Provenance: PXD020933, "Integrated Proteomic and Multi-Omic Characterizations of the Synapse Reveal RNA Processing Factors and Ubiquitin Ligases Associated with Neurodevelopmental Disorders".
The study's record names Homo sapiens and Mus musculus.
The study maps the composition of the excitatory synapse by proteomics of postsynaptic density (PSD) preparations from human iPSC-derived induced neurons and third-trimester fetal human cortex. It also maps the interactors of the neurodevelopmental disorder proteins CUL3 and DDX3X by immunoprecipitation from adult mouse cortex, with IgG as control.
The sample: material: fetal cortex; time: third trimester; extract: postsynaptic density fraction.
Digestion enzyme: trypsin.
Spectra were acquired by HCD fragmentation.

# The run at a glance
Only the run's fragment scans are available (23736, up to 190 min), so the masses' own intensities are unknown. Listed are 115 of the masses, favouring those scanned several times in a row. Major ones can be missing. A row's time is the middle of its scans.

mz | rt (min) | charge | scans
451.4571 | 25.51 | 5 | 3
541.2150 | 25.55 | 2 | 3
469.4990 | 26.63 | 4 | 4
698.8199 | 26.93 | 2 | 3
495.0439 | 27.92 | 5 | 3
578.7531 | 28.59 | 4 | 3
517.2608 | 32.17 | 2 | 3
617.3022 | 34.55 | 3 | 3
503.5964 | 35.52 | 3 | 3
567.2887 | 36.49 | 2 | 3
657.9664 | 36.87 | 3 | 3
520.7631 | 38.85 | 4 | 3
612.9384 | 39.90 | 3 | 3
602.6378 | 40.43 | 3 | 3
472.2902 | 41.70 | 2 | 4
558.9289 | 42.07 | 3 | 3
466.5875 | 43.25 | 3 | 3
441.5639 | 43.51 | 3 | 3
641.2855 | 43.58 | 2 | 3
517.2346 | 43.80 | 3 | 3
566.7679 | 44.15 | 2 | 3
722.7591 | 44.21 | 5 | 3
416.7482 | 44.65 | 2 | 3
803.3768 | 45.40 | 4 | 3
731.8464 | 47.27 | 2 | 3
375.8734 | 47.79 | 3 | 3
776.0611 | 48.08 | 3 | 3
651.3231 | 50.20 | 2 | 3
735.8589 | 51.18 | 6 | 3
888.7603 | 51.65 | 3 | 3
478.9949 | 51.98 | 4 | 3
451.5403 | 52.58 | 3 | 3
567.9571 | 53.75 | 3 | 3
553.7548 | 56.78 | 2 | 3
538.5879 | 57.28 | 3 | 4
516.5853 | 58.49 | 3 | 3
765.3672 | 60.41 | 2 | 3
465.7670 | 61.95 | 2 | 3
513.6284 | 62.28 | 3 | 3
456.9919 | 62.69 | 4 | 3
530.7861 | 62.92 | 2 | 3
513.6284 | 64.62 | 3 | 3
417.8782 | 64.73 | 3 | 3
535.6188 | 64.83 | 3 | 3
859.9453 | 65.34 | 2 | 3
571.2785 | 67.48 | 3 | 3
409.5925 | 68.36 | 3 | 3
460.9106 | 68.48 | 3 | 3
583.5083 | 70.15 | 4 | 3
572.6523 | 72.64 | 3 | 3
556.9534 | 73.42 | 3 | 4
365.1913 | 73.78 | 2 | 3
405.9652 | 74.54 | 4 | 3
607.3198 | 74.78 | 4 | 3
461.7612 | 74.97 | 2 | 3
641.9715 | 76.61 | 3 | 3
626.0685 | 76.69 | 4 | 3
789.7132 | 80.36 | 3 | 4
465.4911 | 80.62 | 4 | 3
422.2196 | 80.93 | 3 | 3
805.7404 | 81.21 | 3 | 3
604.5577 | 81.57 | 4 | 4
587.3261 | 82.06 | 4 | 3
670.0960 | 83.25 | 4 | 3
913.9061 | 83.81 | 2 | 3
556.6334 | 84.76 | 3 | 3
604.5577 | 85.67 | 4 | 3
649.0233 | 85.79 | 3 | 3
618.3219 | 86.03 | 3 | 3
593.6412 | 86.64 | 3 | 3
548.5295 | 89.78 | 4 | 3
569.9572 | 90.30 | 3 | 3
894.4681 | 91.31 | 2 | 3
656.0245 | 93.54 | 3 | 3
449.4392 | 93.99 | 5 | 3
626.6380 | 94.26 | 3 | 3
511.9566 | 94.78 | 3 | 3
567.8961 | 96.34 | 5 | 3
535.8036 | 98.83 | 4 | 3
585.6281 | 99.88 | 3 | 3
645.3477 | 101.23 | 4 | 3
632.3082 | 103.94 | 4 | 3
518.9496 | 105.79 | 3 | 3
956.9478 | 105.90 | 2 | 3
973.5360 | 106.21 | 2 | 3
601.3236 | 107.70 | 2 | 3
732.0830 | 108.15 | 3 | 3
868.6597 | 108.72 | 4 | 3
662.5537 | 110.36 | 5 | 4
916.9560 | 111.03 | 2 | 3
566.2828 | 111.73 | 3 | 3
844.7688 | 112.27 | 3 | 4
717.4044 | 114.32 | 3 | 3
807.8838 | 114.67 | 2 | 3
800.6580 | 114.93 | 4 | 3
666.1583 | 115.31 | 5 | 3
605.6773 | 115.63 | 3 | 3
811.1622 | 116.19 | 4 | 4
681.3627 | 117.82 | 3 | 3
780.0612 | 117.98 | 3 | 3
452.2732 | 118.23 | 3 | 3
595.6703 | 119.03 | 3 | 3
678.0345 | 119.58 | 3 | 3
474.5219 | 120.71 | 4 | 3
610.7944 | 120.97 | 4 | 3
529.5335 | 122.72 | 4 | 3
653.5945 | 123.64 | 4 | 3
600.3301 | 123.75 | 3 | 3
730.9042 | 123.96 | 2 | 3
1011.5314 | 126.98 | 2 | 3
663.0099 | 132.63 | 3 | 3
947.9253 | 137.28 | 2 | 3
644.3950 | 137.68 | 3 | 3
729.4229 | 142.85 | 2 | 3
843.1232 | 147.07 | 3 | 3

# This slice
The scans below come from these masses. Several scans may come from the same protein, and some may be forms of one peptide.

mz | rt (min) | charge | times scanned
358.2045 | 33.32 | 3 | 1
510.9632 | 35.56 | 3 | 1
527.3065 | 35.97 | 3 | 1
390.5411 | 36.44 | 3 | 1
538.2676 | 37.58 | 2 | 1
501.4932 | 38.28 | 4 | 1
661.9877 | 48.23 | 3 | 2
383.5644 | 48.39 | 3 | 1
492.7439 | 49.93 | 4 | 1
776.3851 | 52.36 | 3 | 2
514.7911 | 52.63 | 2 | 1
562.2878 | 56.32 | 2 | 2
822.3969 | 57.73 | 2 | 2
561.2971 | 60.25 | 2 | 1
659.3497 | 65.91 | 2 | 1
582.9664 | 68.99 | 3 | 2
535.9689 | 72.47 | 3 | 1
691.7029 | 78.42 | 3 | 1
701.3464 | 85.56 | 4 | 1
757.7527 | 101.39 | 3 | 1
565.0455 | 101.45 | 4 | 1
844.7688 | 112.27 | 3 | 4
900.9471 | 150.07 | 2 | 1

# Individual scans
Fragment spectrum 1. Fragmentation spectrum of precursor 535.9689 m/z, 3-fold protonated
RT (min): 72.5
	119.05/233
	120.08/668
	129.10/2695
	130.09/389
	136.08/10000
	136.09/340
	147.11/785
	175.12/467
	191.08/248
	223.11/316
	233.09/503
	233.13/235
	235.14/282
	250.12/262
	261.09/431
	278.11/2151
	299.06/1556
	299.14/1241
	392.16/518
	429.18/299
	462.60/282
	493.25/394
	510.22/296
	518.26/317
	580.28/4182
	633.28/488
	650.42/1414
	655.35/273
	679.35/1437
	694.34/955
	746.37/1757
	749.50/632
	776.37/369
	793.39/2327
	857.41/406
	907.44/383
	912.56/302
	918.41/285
Proposed peptide: KESYSVYVYKVLK
Confidence: very likely
From: Histone H2B type 1-D (H2BC5, P58876) (or a close relative)
Marked peaks: 129.10 -> y1-18; 130.09 -> y1-17; 136.08 -> imm. Y; 147.11 -> y1; 650.42 -> y5; 694.34 -> b6; 749.50 -> y6; 857.41 -> b7; 912.56 -> y7

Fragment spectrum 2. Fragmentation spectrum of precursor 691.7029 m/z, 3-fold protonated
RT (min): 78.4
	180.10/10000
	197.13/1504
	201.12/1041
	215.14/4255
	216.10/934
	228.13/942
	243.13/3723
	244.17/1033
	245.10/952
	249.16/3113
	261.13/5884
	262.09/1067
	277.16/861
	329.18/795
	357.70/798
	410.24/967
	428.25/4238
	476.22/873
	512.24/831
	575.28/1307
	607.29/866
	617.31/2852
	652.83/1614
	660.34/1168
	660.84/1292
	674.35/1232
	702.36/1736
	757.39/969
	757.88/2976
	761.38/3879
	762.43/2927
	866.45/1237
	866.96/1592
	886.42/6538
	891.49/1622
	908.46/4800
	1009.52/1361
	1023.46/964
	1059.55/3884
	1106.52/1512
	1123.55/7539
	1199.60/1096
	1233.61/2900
Proposed peptide: EIVSLQVAPLHPC(+57.02)QQPTR
Confidence: very likely
From: F-box only protein 41 (FBXO41, Q8TF61)
Marked peaks: 215.14 -> a2; 243.13 -> b2; 329.18 -> SLQ internal; 512.24 -> y8^2; 617.31 -> y10^2; 652.83 -> y11^2; 702.36 -> y12^2; 757.39 -> y13-18^2; 757.88 -> y13-17^2; 866.45 -> y15^2; 886.42 -> y7; 1233.61 -> y10
Probable second peptide in the scan: IM(+15.99)NTFSVM(+15.99)PSPK/2 at m/z 692.34, with 244.17 -> y2; 261.13 -> b2; 428.25 -> y4; 476.22 -> b4; 575.28 -> y5; 674.35 -> y6; 761.38 -> y7; 1123.55 -> y10

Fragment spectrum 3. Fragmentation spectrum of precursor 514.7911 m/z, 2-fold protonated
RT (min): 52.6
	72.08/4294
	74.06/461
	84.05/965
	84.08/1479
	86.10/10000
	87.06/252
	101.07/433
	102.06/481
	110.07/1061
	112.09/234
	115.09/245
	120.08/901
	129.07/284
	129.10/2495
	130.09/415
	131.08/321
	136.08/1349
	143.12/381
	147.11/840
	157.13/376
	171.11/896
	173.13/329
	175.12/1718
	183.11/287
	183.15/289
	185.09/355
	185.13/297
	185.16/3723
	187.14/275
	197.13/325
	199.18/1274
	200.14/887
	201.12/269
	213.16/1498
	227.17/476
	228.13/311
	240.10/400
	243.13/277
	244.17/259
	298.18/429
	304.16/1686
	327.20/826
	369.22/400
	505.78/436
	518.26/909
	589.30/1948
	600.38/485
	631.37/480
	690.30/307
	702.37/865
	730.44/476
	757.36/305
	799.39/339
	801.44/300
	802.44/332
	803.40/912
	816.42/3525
Proposed peptide: LVNIAVDER
Confidence: near certain
From: Cartilage acidic protein 1 (CRTAC1, Q9NQ79)
Marked peaks: 72.08 -> imm. V; 84.05 -> imm. E-18; 86.10 -> imm. L/I; 87.06 -> imm. N; 102.06 -> imm. E; 112.09 -> imm. R-17; 143.12 -> AV-28 internal; 157.13 -> IA-28 internal; 171.11 -> AV internal; 175.12 -> y1; 185.13 -> IA internal; 185.16 -> a2; 200.14 -> NI-28 internal; 213.16 -> b2; 228.13 -> NI internal; 304.16 -> y2; 327.20 -> b3; 518.26 -> y4; 589.30 -> y5; 702.37 -> y6; 799.39 -> y7-17; 816.42 -> y7

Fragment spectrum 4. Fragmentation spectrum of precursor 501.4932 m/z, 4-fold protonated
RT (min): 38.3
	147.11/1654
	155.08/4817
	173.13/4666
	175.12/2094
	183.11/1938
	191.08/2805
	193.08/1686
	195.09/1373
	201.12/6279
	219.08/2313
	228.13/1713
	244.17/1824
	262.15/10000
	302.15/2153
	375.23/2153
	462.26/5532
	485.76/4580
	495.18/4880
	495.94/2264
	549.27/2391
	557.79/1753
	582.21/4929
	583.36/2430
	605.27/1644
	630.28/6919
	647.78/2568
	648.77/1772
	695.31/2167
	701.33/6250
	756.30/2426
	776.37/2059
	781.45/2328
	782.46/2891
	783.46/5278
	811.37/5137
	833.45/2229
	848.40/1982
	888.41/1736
Proposed peptide: EGPDKC(+57.02)SISGHGSLNSISR with an M+2 precursor
Confidence: very likely
From: SLIT-ROBO Rho GTPase-activating protein 2 (SRGAP2, O75044)
Marked peaks: 175.12 -> y1; 262.15 -> y2; 375.23 -> y3; 462.26 -> y4; 485.76 -> y9^2; 549.27 -> y11-17^2; 557.79 -> y11^2; 647.78 -> b13-18^2; 701.33 -> PDKC(+57.02)SI internal; 756.30 -> b7-18; 833.45 -> y8

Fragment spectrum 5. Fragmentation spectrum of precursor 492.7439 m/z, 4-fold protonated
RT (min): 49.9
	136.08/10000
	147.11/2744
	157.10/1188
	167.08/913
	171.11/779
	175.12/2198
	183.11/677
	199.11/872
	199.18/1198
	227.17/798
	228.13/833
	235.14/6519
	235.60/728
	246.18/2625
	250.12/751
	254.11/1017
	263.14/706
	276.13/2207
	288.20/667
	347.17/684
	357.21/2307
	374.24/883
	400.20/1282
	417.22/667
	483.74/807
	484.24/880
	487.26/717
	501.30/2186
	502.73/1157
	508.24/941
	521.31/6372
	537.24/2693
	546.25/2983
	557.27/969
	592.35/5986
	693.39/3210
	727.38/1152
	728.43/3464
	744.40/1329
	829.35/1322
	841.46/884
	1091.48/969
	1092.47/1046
Proposed peptide: YVHKDETMSPSTAFQVK
Confidence: near certain
From: Contactin-1 (CNTN1, Q12860)
Marked peaks: 136.08 -> imm. Y; 147.11 -> y1; 228.13 -> QV internal; 235.14 -> a2; 246.18 -> y2; 263.14 -> b2; 276.13 -> FQ internal; 347.17 -> AFQ internal; 357.21 -> y3-17; 374.24 -> y3; 400.20 -> b3; 502.73 -> b8^2; 521.31 -> y4; 537.24 -> b9-18^2; 546.25 -> b9^2; 592.35 -> y5; 693.39 -> y6; 1091.48 -> b9

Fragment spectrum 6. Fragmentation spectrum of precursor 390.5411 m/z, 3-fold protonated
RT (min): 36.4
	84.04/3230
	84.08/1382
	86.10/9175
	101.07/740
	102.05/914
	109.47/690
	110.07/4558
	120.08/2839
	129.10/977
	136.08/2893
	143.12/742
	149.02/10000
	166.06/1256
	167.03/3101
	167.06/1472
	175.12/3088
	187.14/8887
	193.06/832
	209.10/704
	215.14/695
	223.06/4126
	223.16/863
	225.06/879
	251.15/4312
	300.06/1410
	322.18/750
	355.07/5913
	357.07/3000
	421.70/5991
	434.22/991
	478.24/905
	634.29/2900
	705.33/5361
Proposed peptide: TLLHAAEVC(+57.02)R
Confidence: near certain
From: F-box only protein 41 (FBXO41, Q8TF61)
Marked peaks: 84.04 -> imm. E-18; 86.10 -> imm. L/I; 102.05 -> imm. E; 110.07 -> imm. H; 175.12 -> y1; 187.14 -> a2; 209.10 -> HA internal; 215.14 -> b2; 223.16 -> LH-28 internal; 251.15 -> LH internal; 421.70 -> y7^2; 434.22 -> y3; 478.24 -> y8^2; 634.29 -> y5; 705.33 -> y6

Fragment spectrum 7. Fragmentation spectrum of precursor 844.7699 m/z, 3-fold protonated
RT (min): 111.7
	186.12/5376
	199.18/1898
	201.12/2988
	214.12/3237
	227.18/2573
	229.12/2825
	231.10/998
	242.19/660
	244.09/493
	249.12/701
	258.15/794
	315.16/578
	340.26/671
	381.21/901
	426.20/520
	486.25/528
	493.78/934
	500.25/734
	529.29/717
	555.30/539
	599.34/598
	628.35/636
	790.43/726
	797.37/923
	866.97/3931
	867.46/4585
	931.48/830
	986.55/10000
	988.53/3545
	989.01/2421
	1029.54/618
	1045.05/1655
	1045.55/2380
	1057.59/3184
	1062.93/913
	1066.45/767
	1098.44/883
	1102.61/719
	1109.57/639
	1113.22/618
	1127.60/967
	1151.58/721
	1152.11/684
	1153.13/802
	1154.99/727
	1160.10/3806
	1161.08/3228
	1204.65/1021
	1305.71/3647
Proposed peptide: NVTELNEPLSNEERNLLSVAYK
Confidence: very likely
From: 14-3-3 protein gamma (YWHAG, P61981)
Marked peaks: 186.12 -> a2; 214.12 -> b2; 258.15 -> SVA internal; 315.16 -> b3; 381.21 -> y3; 426.20 -> b4-18; 866.97 -> y15^2; 867.46 -> y15^2+i; 931.48 -> y16^2; 1045.05 -> y18^2; 1045.55 -> y18^2+i; 1109.57 -> y19^2; 1151.58 -> y20-17^2; 1160.10 -> y20^2

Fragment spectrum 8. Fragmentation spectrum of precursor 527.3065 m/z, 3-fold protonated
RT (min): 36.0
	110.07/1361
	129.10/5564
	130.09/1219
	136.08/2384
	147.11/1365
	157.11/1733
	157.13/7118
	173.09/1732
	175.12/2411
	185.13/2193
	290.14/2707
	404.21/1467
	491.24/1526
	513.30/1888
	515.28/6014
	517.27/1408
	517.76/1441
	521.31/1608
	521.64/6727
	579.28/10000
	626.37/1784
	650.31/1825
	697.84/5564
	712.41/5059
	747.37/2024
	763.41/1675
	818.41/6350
Proposed peptide: RPTLSAPLARPTSGR
Confidence: very likely
From: Dynamin-3 (DNM3, Q9UQ16)
Marked peaks: 157.11 -> y1-18; 175.12 -> y1; 513.30 -> y10^2; 517.27 -> y5; 521.31 -> precursor-18^3; 521.64 -> precursor-17^3; 626.37 -> b6; 712.41 -> y14^2
Probable second peptide in the scan: M(+15.99)QKEITALAPSTM(+15.99)K/3 at m/z 527.61, with 147.11 -> y1; 579.28 -> y5; 747.37 -> b6; 763.41 -> y7; 818.41 -> b7

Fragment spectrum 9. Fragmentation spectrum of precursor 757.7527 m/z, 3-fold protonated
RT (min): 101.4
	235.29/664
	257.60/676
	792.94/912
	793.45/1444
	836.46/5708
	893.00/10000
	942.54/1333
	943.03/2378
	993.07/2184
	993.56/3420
Proposed peptide: AGSATVLSGSIAGLEGGSQLALRR
Confidence: toss-up
From: Unconventional myosin-XVIIIa (MYO18A, Q92614), if the peptide is right
Marked peaks: 792.94 -> y16^2; 793.45 -> y16^2+i; 836.46 -> y17^2; 893.00 -> y18^2; 942.54 -> y19^2; 993.07 -> y20^2

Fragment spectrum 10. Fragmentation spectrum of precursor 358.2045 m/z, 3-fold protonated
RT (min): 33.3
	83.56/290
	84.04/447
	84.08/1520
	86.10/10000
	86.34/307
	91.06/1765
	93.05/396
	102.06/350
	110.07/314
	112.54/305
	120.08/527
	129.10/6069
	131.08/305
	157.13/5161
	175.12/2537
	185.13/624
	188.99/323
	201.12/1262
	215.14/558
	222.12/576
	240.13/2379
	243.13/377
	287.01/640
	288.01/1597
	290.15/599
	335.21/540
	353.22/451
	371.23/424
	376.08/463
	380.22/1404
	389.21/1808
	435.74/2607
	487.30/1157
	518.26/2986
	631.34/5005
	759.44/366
Proposed peptide: ALEKLEVDR
Confidence: near certain
From: F-box only protein 41 (FBXO41, Q8TF61)
Marked peaks: 84.04 -> imm. E-18; 84.08 -> imm. K-17; 86.10 -> imm. L/I; 102.06 -> imm. E; 157.13 -> a2; 175.12 -> y1; 185.13 -> b2; 215.14 -> LE-28 internal; 243.13 -> LE internal; 290.15 -> y2; 353.22 -> LEK-18 internal; 371.23 -> LEK internal; 380.22 -> y6^2; 389.21 -> y3; 435.74 -> y7-18^2; 518.26 -> y4; 631.34 -> y5; 759.44 -> y6

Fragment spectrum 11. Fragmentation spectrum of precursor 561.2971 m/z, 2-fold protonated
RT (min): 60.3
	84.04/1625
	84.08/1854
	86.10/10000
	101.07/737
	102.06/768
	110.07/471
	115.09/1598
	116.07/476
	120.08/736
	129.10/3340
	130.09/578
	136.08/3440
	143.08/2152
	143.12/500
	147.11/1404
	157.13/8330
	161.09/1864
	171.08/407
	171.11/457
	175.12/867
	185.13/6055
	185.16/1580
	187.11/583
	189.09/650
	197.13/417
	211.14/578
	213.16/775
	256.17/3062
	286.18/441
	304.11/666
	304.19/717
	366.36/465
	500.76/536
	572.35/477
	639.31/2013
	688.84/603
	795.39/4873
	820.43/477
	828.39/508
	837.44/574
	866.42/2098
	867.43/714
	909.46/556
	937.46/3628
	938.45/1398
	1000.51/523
Proposed peptide: unknown

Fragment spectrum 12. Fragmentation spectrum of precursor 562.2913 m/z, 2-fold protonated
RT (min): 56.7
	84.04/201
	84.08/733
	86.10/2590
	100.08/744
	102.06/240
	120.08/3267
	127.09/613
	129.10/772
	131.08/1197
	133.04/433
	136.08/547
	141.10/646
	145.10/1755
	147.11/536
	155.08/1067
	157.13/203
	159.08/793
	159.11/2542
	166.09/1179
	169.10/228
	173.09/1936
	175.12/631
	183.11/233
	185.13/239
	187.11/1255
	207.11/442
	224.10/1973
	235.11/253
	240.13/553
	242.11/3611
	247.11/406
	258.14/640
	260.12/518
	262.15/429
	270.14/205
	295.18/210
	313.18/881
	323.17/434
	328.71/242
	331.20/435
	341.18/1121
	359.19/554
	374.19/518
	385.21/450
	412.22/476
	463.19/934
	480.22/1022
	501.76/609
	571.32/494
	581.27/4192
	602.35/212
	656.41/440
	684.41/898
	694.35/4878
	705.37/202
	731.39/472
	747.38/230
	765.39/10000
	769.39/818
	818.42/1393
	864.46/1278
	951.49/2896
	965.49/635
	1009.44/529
Proposed peptide: ATSVALTW(+31.99)SR
Confidence: very likely
From: Contactin-1 (CNTN1, Q12860)
Marked peaks: 86.10 -> imm. L/I; 145.10 -> a2; 155.08 -> b2-18; 157.13 -> AL-28 internal; 159.11 -> SV-28 internal; 169.10 -> SV-18 internal; 173.09 -> b2; 175.12 -> y1; 185.13 -> AL internal; 187.11 -> SV internal; 240.13 -> SVA-18 internal; 242.11 -> b3-18; 258.14 -> SVA internal; 260.12 -> b3; 262.15 -> y2; 331.20 -> a4; 341.18 -> b4-18; 359.19 -> b4; 374.19 -> y6-18^2; 412.22 -> b5-18; 463.19 -> y3-17; 480.22 -> y3; 581.27 -> y4; 694.35 -> y5; 747.38 -> y6-18; 765.39 -> y6; 864.46 -> y7; 951.49 -> y8

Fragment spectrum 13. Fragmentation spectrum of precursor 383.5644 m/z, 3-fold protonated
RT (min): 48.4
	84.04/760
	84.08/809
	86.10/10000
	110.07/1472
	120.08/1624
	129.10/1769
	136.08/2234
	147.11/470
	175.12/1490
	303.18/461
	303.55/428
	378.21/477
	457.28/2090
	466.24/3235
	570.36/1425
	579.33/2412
Proposed peptide: KGASLLLYQR
Confidence: near certain
From: SLIT-ROBO Rho GTPase-activating protein 2 (SRGAP2, O75044)
Marked peaks: 84.04 -> imm. Q-17; 84.08 -> imm. K-17; 86.10 -> imm. L/I; 120.08 -> b3-18^2; 136.08 -> imm. Y; 175.12 -> y1; 303.18 -> y2; 457.28 -> b5; 466.24 -> y3; 570.36 -> b6; 579.33 -> y4

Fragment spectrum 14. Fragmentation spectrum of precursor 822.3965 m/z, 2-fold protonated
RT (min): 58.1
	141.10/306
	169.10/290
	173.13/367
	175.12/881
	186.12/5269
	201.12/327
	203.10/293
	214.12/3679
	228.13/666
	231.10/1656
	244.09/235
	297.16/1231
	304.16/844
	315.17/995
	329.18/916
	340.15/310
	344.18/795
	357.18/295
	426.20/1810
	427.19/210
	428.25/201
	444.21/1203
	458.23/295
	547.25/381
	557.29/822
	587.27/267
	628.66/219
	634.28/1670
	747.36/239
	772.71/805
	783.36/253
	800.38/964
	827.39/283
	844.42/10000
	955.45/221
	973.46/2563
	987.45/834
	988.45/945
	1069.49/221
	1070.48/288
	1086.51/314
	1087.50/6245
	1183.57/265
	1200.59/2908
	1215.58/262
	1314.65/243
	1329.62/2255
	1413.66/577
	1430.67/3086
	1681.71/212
Proposed peptide: NVTELNEPLSNEER
Confidence: near certain
From: 14-3-3 protein gamma (YWHAG, P61981)
Marked peaks: 173.13 -> VT-28 internal; 175.12 -> y1; 186.12 -> a2; 201.12 -> VT internal; 203.10 -> TE-28 internal; 214.12 -> b2; 228.13 -> LN internal; 231.10 -> TE internal; 244.09 -> NE internal; 297.16 -> b3-18; 304.16 -> y2; 315.17 -> b3; 344.18 -> TEL internal; 357.18 -> ELN internal; 426.20 -> b4-18; 444.21 -> b4; 547.25 -> y4; 557.29 -> b5; 634.28 -> y5; 747.36 -> y6; 783.36 -> b7-17; 800.38 -> b7; 827.39 -> y7-17; 844.42 -> y7; 955.45 -> y8-18; 973.46 -> y8; 1069.49 -> y9-18; 1070.48 -> y9-17; 1087.50 -> y9; 1200.59 -> y10; 1329.62 -> y11; 1413.66 -> y12-17; 1430.67 -> y12

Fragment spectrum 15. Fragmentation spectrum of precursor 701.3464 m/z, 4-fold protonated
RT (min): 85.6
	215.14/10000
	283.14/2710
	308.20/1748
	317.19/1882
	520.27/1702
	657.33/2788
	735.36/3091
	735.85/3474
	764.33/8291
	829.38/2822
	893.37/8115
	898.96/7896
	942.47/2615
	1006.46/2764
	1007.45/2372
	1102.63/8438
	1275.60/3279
Proposed peptide: TILSDDWKDAKTDPPIIEGNM(+15.99)EAAR
Confidence: very likely
From: Contactin-1 (CNTN1, Q12860)
Marked peaks: 215.14 -> b2; 308.20 -> PPI internal; 317.19 -> y3; 657.33 -> y12^2; 764.33 -> y7; 829.38 -> b22^3; 893.37 -> y8; 898.96 -> b16^2; 942.47 -> b8-17; 1006.46 -> y9

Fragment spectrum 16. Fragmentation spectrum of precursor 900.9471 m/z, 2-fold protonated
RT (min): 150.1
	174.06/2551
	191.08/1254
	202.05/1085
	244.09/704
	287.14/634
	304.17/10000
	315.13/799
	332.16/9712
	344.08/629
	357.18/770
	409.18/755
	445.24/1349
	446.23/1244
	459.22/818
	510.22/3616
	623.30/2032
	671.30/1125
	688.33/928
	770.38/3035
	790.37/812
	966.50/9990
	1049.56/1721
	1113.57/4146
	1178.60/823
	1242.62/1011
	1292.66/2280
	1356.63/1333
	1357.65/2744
Proposed peptide: W(+31.99)LLNEFPVFITM(+15.99)DK
Confidence: very likely
From: Contactin-1 (CNTN1, Q12860)
Marked peaks: 191.08 -> a1; 244.09 -> NE internal; 304.17 -> a2; 332.16 -> b2; 357.18 -> LNE internal; 409.18 -> y3; 445.24 -> b3; 446.23 -> y4-64; 510.22 -> y4; 623.30 -> y5; 671.30 -> b5-17; 688.33 -> b5; 770.38 -> y6; 966.50 -> y8; 1049.56 -> y9-64; 1113.57 -> y9; 1178.60 -> b9; 1242.62 -> y10; 1292.66 -> y11-64; 1356.63 -> y11

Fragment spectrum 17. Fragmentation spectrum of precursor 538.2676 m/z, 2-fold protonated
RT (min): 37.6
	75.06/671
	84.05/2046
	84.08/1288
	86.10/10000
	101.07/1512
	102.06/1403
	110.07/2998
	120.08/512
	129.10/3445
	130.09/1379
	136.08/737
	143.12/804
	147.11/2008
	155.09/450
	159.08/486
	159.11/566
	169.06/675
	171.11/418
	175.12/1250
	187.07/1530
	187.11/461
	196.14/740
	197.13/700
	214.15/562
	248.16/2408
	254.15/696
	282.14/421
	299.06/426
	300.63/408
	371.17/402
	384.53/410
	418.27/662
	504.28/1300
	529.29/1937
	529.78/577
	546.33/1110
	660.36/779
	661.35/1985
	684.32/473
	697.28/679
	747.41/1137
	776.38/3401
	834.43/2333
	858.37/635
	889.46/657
Proposed peptide: EGLDDQGLTK
Confidence: near certain
From: Polypyrimidine tract-binding protein 2 (PTBP2, Q9UKA9)
Marked peaks: 84.05 -> imm. E-18; 84.08 -> imm. K-17; 86.10 -> imm. L/I; 101.07 -> imm. Q; 102.06 -> a1; 129.10 -> y1-18; 130.09 -> y1-17; 143.12 -> GL-28 internal; 147.11 -> y1; 159.08 -> a2; 169.06 -> b2-18; 171.11 -> GL internal; 187.07 -> b2; 248.16 -> y2; 282.14 -> b3-18; 418.27 -> y4; 546.33 -> y5; 661.35 -> y6; 697.28 -> b7-18; 776.38 -> y7; 889.46 -> y8

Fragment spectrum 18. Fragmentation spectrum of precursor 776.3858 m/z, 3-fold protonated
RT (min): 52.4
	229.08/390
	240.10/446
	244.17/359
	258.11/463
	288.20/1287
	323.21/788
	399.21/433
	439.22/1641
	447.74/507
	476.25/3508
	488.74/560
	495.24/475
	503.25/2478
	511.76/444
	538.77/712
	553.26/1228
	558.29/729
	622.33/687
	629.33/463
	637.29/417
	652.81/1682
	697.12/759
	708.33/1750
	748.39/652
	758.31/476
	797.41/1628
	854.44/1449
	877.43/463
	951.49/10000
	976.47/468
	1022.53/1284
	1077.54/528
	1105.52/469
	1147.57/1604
Proposed peptide: VSFTGKQGEMREMQQLSGGQK with an M+1 precursor
Confidence: toss-up
From: Structural maintenance of chromosomes protein 3 (SMC3, Q9UQE7), if the peptide is right
Marked peaks: 476.25 -> y5; 488.74 -> y9^2; 553.26 -> y10^2; 748.39 -> b7; 976.47 -> y9; 1105.52 -> y10

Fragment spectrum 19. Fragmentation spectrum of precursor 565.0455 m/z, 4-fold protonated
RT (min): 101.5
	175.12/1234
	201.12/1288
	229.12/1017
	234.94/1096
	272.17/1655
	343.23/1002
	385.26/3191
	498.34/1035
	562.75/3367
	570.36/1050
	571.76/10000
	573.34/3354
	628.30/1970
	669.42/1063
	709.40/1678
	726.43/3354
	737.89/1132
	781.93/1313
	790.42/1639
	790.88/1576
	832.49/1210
Proposed peptide: ESRDHTTLSDIYLNNIIPR
Confidence: very likely
From: SLIT-ROBO Rho GTPase-activating protein 2 (SRGAP2, O75044) (or a close relative)
Marked peaks: 175.12 -> y1; 201.12 -> LS internal; 229.12 -> DI internal; 272.17 -> y2; 385.26 -> y3; 498.34 -> y4; 562.75 -> b10-18^2; 571.76 -> b10^2; 628.30 -> b11^2; 709.40 -> y6-17; 726.43 -> y6

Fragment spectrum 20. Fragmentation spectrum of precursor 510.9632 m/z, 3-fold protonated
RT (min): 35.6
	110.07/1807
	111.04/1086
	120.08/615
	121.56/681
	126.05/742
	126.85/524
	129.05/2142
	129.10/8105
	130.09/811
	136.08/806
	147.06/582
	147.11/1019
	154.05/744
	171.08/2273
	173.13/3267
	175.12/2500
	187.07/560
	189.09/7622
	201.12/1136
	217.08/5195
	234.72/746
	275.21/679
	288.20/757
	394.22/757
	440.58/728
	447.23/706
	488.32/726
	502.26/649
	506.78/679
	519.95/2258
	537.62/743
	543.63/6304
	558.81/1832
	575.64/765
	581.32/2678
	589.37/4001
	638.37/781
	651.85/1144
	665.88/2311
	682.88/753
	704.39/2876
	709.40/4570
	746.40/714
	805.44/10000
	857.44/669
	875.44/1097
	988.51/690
Proposed peptide: LSTLKIENEEVKK
Confidence: near certain
From: SLIT-ROBO Rho GTPase-activating protein 2 (SRGAP2, O75044) (or a close relative)
Marked peaks: 129.10 -> y1-18; 130.09 -> y1-17; 147.11 -> y1; 173.13 -> a2; 201.12 -> b2; 275.21 -> y2; 558.81 -> y9^2; 665.88 -> y11^2; 709.40 -> y12^2; 746.40 -> y6; 857.44 -> y7-18; 875.44 -> y7

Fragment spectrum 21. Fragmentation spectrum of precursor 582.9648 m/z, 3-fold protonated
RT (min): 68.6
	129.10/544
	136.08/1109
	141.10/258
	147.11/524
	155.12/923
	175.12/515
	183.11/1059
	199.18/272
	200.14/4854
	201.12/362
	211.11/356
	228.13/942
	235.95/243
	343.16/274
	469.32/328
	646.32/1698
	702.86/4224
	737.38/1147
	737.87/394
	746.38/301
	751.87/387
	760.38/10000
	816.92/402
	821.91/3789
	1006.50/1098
Proposed peptide: NLDIRC(+57.02)IRSLNGC(+57.02)R
Confidence: very likely
From: Poly(A) polymerase alpha (PAPOLA, P51003) (or a close relative)
Marked peaks: 175.12 -> y1; 183.11 -> SL-18 internal; 200.14 -> a2; 201.12 -> SL internal; 211.11 -> b2-17; 228.13 -> b2; 343.16 -> b3; 646.32 -> y10^2; 702.86 -> y11^2; 751.87 -> y12-17^2; 760.38 -> y12^2; 816.92 -> y13^2

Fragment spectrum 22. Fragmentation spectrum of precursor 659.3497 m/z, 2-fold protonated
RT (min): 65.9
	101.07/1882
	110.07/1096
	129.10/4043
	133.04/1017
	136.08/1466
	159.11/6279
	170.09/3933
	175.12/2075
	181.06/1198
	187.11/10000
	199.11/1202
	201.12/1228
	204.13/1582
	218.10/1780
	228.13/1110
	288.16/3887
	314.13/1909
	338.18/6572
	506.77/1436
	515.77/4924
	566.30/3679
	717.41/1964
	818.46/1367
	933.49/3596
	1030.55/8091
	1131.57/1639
Proposed peptide: SVTPDTALSLEGK
Confidence: near certain
From: Protocadherin Fat 4 (FAT4, Q6V0I7)
Marked peaks: 129.10 -> y1-18; 159.11 -> a2; 187.11 -> b2; 199.11 -> TP internal; 201.12 -> VT internal; 204.13 -> y2; 288.16 -> b3; 314.13 -> TPD internal; 506.77 -> y10-18^2; 515.77 -> y10^2; 566.30 -> y11^2; 717.41 -> y7; 818.46 -> y8; 933.49 -> y9; 1030.55 -> y10

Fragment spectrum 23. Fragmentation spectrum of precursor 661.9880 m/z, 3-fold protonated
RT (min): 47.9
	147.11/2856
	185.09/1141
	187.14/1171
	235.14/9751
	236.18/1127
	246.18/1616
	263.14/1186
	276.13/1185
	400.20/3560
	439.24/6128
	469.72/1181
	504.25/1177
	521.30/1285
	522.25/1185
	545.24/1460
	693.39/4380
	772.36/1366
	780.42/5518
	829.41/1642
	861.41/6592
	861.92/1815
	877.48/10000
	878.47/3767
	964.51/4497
Against scan 5, this peptide measures about 16.00 Da heavier. The peaks in common include that scan's b2, b3, y1, y2, y4 and y6.
Proposed peptide: YVHKDETM(+15.99)SPSTAFQVK
Confidence: near certain
From: Contactin-1 (CNTN1, Q12860)
Marked peaks: 147.11 -> y1; 185.09 -> SP internal; 235.14 -> a2; 246.18 -> y2; 263.14 -> b2; 276.13 -> FQ internal; 400.20 -> b3; 439.24 -> y8^2; 504.25 -> PSTAF internal; 521.30 -> y4; 545.24 -> b9-18^2; 693.39 -> y6; 772.36 -> b6; 780.42 -> y7; 829.41 -> y15-64^2; 861.41 -> y15^2; 877.48 -> y8; 964.51 -> y9

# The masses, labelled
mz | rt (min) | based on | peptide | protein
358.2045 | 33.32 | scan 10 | ALEKLEVDR | FBXO41
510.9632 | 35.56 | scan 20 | LSTLKIENEEVKK | SRGAP2 (or a close relative)
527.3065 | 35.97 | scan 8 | RPTLSAPLARPTSGR | DNM3
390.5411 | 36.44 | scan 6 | TLLHAAEVC(+57.02)R | FBXO41
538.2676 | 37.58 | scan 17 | EGLDDQGLTK | PTBP2
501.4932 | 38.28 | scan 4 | EGPDKC(+57.02)SISGHGSLNSISR with an M+2 precursor | SRGAP2
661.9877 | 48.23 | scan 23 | YVHKDETM(+15.99)SPSTAFQVK | CNTN1
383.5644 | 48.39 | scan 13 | KGASLLLYQR | SRGAP2
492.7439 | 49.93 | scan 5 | YVHKDETMSPSTAFQVK | CNTN1
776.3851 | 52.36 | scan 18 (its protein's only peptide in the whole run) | VSFTGKQGEMREMQQLSGGQK with an M+1 precursor (uncertain) | SMC3, if the peptide is right (rests on one peptide)
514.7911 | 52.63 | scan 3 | LVNIAVDER | CRTAC1
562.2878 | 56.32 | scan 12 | ATSVALTW(+31.99)SR | CNTN1
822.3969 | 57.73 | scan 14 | NVTELNEPLSNEER | YWHAG
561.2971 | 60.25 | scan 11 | unassigned | -
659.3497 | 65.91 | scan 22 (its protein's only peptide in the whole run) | SVTPDTALSLEGK | FAT4 (rests on one peptide)
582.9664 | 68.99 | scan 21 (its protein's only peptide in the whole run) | NLDIRC(+57.02)IRSLNGC(+57.02)R | PAPOLA (or a close relative) (rests on one peptide)
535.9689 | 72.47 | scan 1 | KESYSVYVYKVLK | H2BC5 (or a close relative)
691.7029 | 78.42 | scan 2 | EIVSLQVAPLHPC(+57.02)QQPTR | FBXO41
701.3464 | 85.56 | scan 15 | TILSDDWKDAKTDPPIIEGNM(+15.99)EAAR | CNTN1
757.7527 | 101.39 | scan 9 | AGSATVLSGSIAGLEGGSQLALRR (uncertain) | MYO18A, if the peptide is right
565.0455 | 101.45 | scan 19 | ESRDHTTLSDIYLNNIIPR | SRGAP2 (or a close relative)
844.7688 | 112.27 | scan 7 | NVTELNEPLSNEERNLLSVAYK | YWHAG
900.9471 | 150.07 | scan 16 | W(+31.99)LLNEFPVFITM(+15.99)DK | CNTN1

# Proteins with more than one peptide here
- Scans 2, 6 and 10: 3 peptides of F-box only protein 41 (FBXO41, Q8TF61). These scans cover residues 209-217, 568-577 and 712-729 of its 875 residues.
- Scans 4, 13, 19 and 20: 4 peptides of SLIT-ROBO Rho GTPase-activating protein 2 (SRGAP2, O75044). These scans cover residues 109-127, 377-389, 751-760 and 888-906 of its 1071 residues. 2 of the peptides could also come from a close relative.
- Scans 5, 12, 15, 16 and 23: 4 peptides of Contactin-1 (CNTN1, Q12860). These scans cover residues 172-185, 617-626, 643-667 and 767-783 of its 1018 residues.
- Scans 7 and 14: 2 peptides of 14-3-3 protein gamma (YWHAG, P61981). These scans cover residues 29-50 of its 247 residues.